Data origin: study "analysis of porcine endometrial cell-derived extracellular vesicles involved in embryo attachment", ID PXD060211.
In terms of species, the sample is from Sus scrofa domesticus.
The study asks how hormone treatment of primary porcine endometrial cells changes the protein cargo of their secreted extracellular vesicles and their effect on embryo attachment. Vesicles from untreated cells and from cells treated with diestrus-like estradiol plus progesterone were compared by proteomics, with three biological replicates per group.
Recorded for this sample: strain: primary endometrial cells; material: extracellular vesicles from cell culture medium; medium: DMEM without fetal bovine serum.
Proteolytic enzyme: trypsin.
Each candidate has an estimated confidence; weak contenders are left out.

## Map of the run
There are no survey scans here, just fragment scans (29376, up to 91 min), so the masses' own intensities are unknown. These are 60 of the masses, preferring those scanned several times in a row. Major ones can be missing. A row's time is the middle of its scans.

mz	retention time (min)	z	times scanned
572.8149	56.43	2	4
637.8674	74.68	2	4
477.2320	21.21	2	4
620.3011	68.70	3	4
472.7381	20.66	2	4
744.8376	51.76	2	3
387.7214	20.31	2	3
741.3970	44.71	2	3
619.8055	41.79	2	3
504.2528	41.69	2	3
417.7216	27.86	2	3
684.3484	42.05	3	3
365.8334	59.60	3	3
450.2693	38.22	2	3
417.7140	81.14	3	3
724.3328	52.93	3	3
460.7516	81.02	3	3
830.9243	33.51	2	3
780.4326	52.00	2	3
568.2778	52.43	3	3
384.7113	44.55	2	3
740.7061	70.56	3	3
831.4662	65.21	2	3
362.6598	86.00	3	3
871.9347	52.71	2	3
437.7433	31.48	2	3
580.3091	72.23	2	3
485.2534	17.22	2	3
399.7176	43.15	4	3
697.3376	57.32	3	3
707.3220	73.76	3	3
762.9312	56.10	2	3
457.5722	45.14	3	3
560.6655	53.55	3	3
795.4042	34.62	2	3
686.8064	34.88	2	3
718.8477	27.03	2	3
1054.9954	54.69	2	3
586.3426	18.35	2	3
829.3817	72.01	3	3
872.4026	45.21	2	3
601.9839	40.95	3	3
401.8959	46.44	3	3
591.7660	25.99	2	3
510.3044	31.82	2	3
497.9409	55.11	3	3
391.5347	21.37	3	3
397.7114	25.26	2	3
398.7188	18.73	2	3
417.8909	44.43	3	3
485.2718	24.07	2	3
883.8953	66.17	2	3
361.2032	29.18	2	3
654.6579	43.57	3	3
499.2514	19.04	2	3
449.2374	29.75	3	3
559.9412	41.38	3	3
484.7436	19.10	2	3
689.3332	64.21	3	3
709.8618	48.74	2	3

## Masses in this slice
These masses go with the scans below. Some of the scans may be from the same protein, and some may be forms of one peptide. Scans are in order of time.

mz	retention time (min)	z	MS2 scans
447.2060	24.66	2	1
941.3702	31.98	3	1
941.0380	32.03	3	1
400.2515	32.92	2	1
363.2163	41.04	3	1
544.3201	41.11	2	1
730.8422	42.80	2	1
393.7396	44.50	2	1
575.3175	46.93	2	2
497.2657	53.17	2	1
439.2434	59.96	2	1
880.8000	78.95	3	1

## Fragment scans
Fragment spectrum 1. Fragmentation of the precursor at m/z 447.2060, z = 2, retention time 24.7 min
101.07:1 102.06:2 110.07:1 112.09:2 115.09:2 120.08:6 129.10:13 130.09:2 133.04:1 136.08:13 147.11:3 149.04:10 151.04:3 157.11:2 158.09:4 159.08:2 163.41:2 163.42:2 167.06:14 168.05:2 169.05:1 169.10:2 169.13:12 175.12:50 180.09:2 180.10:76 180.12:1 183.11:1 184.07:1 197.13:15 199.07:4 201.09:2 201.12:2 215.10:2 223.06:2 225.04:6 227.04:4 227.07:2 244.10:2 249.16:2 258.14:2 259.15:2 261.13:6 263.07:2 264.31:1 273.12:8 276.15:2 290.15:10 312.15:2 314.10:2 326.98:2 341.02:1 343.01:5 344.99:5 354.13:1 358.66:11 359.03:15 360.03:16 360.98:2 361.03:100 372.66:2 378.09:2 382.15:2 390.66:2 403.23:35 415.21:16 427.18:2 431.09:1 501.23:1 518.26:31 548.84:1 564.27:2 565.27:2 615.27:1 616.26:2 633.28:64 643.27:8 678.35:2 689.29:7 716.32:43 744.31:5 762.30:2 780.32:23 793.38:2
Likeliest peptide: LM[Oxidation]DDLDR (prob. 98%)
From: Protein S100-A6 (S100A6, Q2EN75)
Ions assigned:
m/z 633.28: y5
m/z 175.12: y1
m/z 716.32: y6-CH4SO
m/z 403.23: y3
m/z 518.26: y4
m/z 780.32: y6
m/z 415.21: parent-CH4SO++
m/z 197.13: b2-CH4SO
m/z 358.66: y6-CH4SO++
m/z 290.15: y2
m/z 273.12: y2-NH3
m/z 261.13: b2
m/z 158.09: y1-NH3
m/z 112.09: R-NH3 immonium
m/z 390.66: y6++
m/z 616.26: y5-NH3
m/z 382.15: y6-NH3++
m/z 312.15: b3-CH4SO
m/z 157.11: y1-H2O
m/z 501.23: y4-NH3
m/z 615.27: y5-H2O

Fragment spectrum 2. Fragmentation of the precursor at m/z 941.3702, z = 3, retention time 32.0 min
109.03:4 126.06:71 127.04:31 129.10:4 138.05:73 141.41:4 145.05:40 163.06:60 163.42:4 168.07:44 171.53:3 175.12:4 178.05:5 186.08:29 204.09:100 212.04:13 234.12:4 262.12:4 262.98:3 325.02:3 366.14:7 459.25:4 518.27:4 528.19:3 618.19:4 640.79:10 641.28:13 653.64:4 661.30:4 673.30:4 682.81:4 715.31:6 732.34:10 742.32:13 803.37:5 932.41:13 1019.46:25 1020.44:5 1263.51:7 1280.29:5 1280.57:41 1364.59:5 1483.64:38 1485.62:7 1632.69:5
Likeliest peptide: N[Glycan:HexNAc2Hex7]FSEAASDFHR selected as M+1 (prob. 90%)
From: N-acetylated-alpha-linked acidic dipeptidase 2 (NAALAD2, A0A8D1G8N6)
Ions assigned:
m/z 204.09: oxonium HexNAc
m/z 138.05: oxonium HexNAc fragment
m/z 168.07: oxonium HexNAc-2H2O
m/z 1280.57: Y0
m/z 1483.64: Y1
m/z 186.08: oxonium HexNAc-H2O
m/z 1019.46: y9
m/z 932.41: y8
m/z 742.32: Y1++
m/z 641.28: Y0++ iso1
m/z 732.34: y6
m/z 640.79: Y0++
m/z 366.14: oxonium HexHexNAc
m/z 715.31: y6-NH3
m/z 803.37: y7
m/z 262.12: b2
m/z 234.12: a2
m/z 459.25: y3
m/z 661.30: y5
m/z 175.12: y1
m/z 528.19: oxonium Hex2HexNAc

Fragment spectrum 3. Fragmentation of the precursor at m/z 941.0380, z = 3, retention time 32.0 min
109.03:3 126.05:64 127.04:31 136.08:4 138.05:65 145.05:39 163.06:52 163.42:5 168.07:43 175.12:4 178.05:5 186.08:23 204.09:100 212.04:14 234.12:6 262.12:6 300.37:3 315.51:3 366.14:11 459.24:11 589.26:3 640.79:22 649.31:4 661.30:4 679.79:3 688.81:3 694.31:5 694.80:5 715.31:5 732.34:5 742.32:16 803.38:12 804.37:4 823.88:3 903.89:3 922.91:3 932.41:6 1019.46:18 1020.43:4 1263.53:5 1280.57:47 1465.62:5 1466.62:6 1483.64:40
Likeliest peptide: N[Glycan:HexNAc2Hex7]FSEAASDFHR (prob. 90%)
From: N-acetylated-alpha-linked acidic dipeptidase 2 (NAALAD2, A0A8D1G8N6)
Ions assigned:
m/z 204.09: oxonium HexNAc
m/z 138.05: oxonium HexNAc fragment
m/z 1280.57: Y0
m/z 168.07: oxonium HexNAc-2H2O
m/z 1483.64: Y1
m/z 186.08: oxonium HexNAc-H2O
m/z 640.79: Y0++
m/z 1019.46: y9
m/z 742.32: Y1++
m/z 803.38: y7
m/z 459.24: y3
m/z 366.14: oxonium HexHexNAc
m/z 262.12: b2
m/z 234.12: a2
m/z 932.41: y8
m/z 715.31: y6-NH3
m/z 732.34: y6
m/z 175.12: y1
m/z 661.30: y5

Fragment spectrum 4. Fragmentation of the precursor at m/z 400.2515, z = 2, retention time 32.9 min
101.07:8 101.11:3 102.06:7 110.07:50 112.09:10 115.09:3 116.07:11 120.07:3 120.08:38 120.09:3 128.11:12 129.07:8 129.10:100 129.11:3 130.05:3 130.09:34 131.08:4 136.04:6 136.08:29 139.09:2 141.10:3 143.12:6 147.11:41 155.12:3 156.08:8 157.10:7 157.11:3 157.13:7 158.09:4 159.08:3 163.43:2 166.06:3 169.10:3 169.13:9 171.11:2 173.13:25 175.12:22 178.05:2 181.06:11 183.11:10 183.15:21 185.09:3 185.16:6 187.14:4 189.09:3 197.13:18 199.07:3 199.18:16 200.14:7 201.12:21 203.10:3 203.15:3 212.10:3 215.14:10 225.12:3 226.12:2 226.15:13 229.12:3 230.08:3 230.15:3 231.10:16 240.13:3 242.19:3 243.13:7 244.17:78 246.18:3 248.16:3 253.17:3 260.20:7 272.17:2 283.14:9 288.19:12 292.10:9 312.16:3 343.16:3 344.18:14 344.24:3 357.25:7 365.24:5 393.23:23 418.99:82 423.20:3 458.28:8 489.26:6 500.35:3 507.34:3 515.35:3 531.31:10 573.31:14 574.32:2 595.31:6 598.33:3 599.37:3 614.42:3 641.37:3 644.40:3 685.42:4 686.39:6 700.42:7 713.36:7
Likeliest peptide: VTEIIPK (prob. 95%)
From: Fibrocystin-L (PKHD1L1, A0A8D0SJH6)
Ions assigned:
m/z 129.10: y1-H2O
m/z 244.17: y2
m/z 147.11: y1
m/z 130.09: y1-NH3
m/z 173.13: a2
m/z 201.12: b2
m/z 344.18: int TEI
m/z 226.15: y2-H2O
m/z 183.11: b2-H2O
m/z 700.42: y6
m/z 102.06: E immonium
m/z 357.25: y3
m/z 101.11: K immonium
m/z 599.37: y5
m/z 312.16: b3-H2O

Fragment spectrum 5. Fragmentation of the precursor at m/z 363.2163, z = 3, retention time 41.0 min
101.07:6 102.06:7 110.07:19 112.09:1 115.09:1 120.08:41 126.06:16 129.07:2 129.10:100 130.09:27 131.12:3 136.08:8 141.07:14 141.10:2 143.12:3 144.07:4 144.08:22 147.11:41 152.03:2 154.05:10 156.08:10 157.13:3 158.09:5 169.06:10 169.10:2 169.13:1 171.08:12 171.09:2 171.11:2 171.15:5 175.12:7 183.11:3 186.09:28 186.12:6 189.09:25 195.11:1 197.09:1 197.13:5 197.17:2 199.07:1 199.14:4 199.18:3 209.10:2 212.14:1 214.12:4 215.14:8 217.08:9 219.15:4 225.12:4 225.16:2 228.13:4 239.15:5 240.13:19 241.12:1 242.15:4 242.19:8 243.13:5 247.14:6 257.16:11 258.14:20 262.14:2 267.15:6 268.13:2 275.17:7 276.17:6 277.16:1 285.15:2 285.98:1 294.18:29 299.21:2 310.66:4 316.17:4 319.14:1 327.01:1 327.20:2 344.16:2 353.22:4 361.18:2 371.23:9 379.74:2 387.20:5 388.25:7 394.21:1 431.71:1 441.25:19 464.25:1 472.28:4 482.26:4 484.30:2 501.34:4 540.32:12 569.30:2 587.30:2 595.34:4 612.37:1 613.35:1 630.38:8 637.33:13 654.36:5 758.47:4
Likeliest peptide: SELKELIQK (prob. 99%)
From: Protein S100-A6 (S100A6, Q2EN75)
Ions assigned:
m/z 129.10: y1-H2O
m/z 147.11: y1
m/z 130.09: y1-NH3
m/z 189.09: a2
m/z 258.14: y2-NH3
m/z 257.16: y2-H2O
m/z 371.23: y3-NH3
m/z 217.08: b2
m/z 630.38: y5
m/z 102.06: E immonium
m/z 275.17: y2
m/z 388.25: y3
m/z 101.07: Q immonium
m/z 758.47: y6
m/z 501.34: y4
m/z 379.74: y6++
m/z 569.30: b5-H2O
m/z 587.30: b5
m/z 613.35: y5-NH3
m/z 612.37: y5-H2O
m/z 199.07: b2-H2O

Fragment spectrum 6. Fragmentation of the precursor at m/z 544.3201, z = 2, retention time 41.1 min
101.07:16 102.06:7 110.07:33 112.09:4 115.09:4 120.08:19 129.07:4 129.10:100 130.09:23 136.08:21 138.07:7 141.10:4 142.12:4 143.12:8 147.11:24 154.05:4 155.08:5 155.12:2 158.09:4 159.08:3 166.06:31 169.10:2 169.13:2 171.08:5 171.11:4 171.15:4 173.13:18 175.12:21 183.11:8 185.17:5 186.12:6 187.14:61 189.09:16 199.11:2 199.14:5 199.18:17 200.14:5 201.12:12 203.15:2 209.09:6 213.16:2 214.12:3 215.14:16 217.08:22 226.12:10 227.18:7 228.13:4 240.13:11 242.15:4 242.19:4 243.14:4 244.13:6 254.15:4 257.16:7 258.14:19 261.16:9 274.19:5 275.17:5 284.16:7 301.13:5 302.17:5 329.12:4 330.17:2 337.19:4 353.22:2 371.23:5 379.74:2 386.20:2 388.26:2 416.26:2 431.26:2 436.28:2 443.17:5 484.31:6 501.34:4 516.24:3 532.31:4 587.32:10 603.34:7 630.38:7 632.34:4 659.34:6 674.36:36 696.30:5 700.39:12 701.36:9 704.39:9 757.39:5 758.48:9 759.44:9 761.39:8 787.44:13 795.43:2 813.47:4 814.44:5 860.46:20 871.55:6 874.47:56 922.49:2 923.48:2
The same neutral mass as scan 5, in a different charge state and at about the same time. The peaks in common include that scan's b2, y1, y2, y3, y4, y5, y6 and y6++.
Likeliest peptide: SELKELIQK (prob. 99%)
From: Protein S100-A6 (S100A6, Q2EN75)
Ions assigned:
m/z 129.10: y1-H2O
m/z 147.11: y1
m/z 130.09: y1-NH3
m/z 217.08: b2
m/z 258.14: y2-NH3
m/z 101.07: Q immonium
m/z 189.09: a2
m/z 700.39: b6
m/z 758.48: y6
m/z 630.38: y5
m/z 102.06: E immonium
m/z 257.16: y2-H2O
m/z 484.31: y4-NH3
m/z 871.55: y7
m/z 275.17: y2
m/z 371.23: y3-NH3
m/z 302.17: a3
m/z 501.34: y4
m/z 813.47: b7
m/z 330.17: b3
m/z 388.26: y3
m/z 436.28: y7++
m/z 379.74: y6++

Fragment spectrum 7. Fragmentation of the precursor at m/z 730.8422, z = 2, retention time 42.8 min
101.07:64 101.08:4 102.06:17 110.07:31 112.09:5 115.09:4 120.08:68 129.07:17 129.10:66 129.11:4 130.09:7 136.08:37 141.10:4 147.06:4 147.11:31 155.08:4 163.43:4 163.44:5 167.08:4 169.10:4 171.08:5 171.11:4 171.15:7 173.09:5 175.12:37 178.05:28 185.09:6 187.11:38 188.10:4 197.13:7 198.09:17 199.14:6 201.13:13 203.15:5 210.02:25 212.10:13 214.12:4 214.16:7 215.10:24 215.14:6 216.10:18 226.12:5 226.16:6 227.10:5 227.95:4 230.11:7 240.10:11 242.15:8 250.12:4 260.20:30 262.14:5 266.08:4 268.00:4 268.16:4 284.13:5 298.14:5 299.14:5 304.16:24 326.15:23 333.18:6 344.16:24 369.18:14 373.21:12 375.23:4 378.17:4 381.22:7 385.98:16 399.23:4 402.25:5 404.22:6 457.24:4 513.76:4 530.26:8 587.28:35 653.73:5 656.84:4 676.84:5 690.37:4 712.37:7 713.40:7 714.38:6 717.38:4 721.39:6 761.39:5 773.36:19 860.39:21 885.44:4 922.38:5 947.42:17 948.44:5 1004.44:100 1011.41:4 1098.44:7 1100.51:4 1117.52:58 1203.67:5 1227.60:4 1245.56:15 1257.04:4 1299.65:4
Likeliest peptide: NTQIGSSWGPEER (prob. 99%)
From: Galectin (LGALS9, A0A0B8RTI7)
Ions assigned:
m/z 1004.44: y9
m/z 101.07: Q immonium
m/z 1117.52: y10
m/z 175.12: y1
m/z 587.28: y5
m/z 344.16: b3
m/z 304.16: y2
m/z 326.15: b3-H2O
m/z 860.39: y7
m/z 773.36: y6
m/z 216.10: b2
m/z 198.09: b2-H2O
m/z 947.42: y8
m/z 102.06: E immonium
m/z 1245.56: y11
m/z 530.26: y4
m/z 284.13: int GPE
m/z 112.09: R-NH3 immonium
m/z 1227.60: y11-H2O
m/z 457.24: b4
m/z 1100.51: y10-NH3
m/z 188.10: a2

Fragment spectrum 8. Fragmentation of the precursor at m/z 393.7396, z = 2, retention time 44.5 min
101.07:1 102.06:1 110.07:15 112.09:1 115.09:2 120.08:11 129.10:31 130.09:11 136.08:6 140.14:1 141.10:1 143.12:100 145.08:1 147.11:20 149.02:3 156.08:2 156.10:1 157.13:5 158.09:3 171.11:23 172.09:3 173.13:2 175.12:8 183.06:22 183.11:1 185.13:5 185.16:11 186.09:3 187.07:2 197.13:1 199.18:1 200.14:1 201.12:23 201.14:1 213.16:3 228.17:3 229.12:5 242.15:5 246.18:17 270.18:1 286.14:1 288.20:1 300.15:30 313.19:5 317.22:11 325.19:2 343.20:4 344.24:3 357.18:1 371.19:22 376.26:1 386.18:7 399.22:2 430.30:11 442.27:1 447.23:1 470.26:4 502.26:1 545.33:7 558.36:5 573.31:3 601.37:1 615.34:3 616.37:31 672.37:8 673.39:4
Likeliest peptide: GLADLAVK (prob. 99%)
From: Polyunsaturated fatty acid lipoxygenase ALOX15 (ALOX15, P16469)
Ions assigned:
m/z 143.12: a2
m/z 129.10: y1-H2O
m/z 616.37: y6
m/z 300.15: int LAD
m/z 201.12: int DL-CO
m/z 171.11: b2
m/z 371.19: int ADLA
m/z 147.11: y1
m/z 246.18: y2
m/z 317.22: y3
m/z 430.30: y4
m/z 130.09: y1-NH3
m/z 545.33: y5
m/z 157.13: int LA-CO
m/z 185.13: int LA
m/z 229.12: int DL
m/z 242.15: b3
m/z 470.26: b5
m/z 228.17: y2-H2O
m/z 399.22: int DLAV
m/z 187.07: int AD
m/z 357.18: b4
m/z 442.27: a5

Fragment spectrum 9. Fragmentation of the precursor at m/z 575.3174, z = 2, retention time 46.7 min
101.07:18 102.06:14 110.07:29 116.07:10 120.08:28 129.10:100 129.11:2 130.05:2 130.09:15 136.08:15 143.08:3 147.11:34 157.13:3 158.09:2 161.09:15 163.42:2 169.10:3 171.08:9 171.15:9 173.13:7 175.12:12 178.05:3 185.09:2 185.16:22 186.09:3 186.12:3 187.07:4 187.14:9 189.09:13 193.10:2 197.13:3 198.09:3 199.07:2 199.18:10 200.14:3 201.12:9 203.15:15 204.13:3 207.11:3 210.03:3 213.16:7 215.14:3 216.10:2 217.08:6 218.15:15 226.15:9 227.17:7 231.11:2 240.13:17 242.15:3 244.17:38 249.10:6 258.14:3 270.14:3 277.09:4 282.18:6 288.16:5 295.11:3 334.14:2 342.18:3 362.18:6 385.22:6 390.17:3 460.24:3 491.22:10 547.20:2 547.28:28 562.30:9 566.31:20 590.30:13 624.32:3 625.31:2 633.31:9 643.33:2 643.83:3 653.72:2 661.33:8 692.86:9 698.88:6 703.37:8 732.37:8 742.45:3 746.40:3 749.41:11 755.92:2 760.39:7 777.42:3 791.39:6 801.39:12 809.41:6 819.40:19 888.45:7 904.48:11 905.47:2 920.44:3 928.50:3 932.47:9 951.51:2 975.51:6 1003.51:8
Likeliest peptide: RIDFEASLAK (prob. 98%)
From: Polyunsaturated fatty acid lipoxygenase ALOX15 (ALOX15, P16469)
Ions assigned:
m/z 129.10: y1-H2O
m/z 147.11: y1
m/z 120.08: F immonium
m/z 566.31: parent-H2O++
m/z 819.40: b7
m/z 130.09: y1-NH3
m/z 218.15: y2
m/z 102.06: E immonium
m/z 801.39: b7-H2O
m/z 904.48: a8
m/z 932.47: b8
m/z 201.12: y2-NH3
m/z 732.37: b6
m/z 1003.51: b9
m/z 661.33: b5
m/z 975.51: y9-H2O
m/z 385.22: b3
m/z 200.14: y2-H2O
m/z 129.11: a1

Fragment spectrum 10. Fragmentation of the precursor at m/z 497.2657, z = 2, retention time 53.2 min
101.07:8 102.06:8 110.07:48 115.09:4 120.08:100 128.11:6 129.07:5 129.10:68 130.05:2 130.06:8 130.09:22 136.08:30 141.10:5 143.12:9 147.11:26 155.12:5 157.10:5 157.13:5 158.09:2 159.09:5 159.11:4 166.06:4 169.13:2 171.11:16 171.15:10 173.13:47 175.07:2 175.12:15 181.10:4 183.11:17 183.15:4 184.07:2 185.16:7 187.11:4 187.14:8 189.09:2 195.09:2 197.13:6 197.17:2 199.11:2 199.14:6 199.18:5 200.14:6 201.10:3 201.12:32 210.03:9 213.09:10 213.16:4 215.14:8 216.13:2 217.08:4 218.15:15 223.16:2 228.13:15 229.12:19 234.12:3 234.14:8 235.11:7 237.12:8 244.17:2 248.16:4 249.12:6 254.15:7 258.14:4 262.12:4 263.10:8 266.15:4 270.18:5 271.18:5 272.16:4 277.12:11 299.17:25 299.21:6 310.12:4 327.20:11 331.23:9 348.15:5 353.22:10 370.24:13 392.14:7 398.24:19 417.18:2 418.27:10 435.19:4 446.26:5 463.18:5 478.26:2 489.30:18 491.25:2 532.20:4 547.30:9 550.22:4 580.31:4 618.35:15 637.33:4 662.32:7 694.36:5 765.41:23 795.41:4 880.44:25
Relative to scan 9, the neutral mass is about 156.10 Da lighter. The peaks in common include that scan's y1 and y2. Shifted by that mass: scan 9's b3 to 229.12 (b2 here).
Likeliest peptide: IDFEASLAK (prob. 99%)
From: Polyunsaturated fatty acid lipoxygenase ALOX15 (ALOX15, P16469)
Ions assigned:
m/z 120.08: F immonium
m/z 129.10: y1-H2O
m/z 201.12: a2
m/z 147.11: y1
m/z 880.44: y8
m/z 765.41: y7
m/z 130.09: y1-NH3
m/z 229.12: b2
m/z 489.30: y5
m/z 218.15: y2
m/z 618.35: y6
m/z 418.27: y4
m/z 331.23: y3
m/z 102.06: E immonium
m/z 254.15: int ASL-H2O
m/z 392.14: int DFE
m/z 200.14: y2-H2O
m/z 348.15: int FEA
m/z 463.18: int DFEA
m/z 272.16: int ASL
m/z 435.19: int FEAS

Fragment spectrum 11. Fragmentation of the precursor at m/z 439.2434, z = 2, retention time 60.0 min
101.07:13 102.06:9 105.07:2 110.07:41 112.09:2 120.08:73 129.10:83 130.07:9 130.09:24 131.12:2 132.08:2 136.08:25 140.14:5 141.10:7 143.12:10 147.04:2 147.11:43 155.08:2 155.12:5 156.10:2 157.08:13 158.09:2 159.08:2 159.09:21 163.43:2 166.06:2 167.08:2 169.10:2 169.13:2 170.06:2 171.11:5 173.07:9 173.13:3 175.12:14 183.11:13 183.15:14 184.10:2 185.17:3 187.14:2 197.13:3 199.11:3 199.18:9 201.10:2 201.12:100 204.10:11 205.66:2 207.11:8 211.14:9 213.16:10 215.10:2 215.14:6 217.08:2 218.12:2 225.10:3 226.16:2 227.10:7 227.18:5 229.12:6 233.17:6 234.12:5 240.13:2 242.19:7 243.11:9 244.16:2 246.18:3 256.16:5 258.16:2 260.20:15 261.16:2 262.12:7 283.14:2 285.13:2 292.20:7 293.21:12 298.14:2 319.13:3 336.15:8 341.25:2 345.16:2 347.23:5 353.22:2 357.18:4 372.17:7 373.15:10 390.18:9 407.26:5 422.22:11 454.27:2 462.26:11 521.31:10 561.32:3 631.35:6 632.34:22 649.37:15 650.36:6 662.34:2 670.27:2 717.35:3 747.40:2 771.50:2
Likeliest peptide: EVQNFLK (prob. 95%)
From: Phosphoinositide phospholipase C (PLCD1, A0A8D0VYB7)
Ions assigned:
m/z 201.12: a2
m/z 129.10: y1-H2O
m/z 120.08: F immonium
m/z 147.11: y1
m/z 130.09: y1-NH3
m/z 632.34: y5-NH3
m/z 649.37: y5
m/z 260.20: y2
m/z 101.07: Q immonium
m/z 521.31: y4
m/z 102.06: a1
m/z 390.18: int QNF
m/z 242.19: y2-H2O
m/z 229.12: b2
m/z 407.26: y3
m/z 357.18: b3
m/z 261.16: y4++

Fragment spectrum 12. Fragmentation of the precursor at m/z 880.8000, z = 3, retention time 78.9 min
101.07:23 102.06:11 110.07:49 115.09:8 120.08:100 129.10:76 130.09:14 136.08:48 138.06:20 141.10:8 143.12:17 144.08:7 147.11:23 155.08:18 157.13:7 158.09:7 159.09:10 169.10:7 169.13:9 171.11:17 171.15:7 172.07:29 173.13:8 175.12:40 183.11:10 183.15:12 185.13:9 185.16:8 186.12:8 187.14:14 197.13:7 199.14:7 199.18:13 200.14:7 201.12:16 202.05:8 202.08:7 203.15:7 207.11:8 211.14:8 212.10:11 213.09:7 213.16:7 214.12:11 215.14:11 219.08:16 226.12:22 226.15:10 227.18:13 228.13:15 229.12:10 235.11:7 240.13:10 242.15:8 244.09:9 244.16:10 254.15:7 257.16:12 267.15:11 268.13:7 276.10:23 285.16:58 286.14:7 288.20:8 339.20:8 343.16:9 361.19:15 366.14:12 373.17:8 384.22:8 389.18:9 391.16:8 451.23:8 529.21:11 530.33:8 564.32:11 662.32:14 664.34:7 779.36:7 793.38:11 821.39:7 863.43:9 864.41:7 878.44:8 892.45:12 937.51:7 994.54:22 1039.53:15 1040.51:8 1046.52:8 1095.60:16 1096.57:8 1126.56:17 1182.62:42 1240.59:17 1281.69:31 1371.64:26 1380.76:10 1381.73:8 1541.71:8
Likeliest peptide: NGLVSDLGIFDQVVSTGGGGHVELLR selected as M+1 (prob. 90%)
From: Polyunsaturated fatty acid lipoxygenase ALOX15 (ALOX15, P16469)
Ions assigned:
m/z 120.08: F immonium
m/z 285.16: b3
m/z 110.07: H immonium
m/z 1182.62: y12
m/z 175.12: y1
m/z 1281.69: y13
m/z 172.07: b2
m/z 101.07: Q immonium
m/z 994.54: y10
m/z 1095.60: y11
m/z 257.16: a3
m/z 102.06: E immonium
m/z 267.15: b3-H2O
m/z 1380.76: y14
m/z 343.16: int DQV
m/z 391.16: int FDQ
m/z 384.22: b4
m/z 1046.52: b22-H2O++
m/z 530.33: y4
m/z 288.20: y2
m/z 373.17: int SDLG
m/z 286.14: int DLG
m/z 144.08: a2
m/z 158.09: y1-NH3
m/z 268.13: b3-NH3

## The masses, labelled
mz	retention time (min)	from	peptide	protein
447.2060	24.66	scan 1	LM[Oxidation]DDLDR	S100A6
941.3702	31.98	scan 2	N[Glycan:HexNAc2Hex7]FSEAASDFHR selected as M+1	NAALAD2
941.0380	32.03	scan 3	N[Glycan:HexNAc2Hex7]FSEAASDFHR	NAALAD2
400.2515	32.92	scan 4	VTEIIPK	PKHD1L1
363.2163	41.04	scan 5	SELKELIQK	S100A6
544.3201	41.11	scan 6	SELKELIQK	S100A6
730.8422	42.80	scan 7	NTQIGSSWGPEER	LGALS9
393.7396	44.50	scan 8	GLADLAVK	ALOX15
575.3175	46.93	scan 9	RIDFEASLAK	ALOX15
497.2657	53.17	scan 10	IDFEASLAK	ALOX15
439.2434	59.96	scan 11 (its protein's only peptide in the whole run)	EVQNFLK	PLCD1 (rests on one peptide)
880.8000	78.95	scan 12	NGLVSDLGIFDQVVSTGGGGHVELLR selected as M+1	ALOX15

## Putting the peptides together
- Scans 1, 5 and 6: 2 peptides of Protein S100-A6 (S100A6, Q2EN75). These scans cover residues 32-40 and 56-62 of its 90 residues.
- Scans 8, 9, 10 and 12: 4 peptides of Polyunsaturated fatty acid lipoxygenase ALOX15 (ALOX15, P16469). These scans cover residues 172-189 and 406-431 of its 663 residues.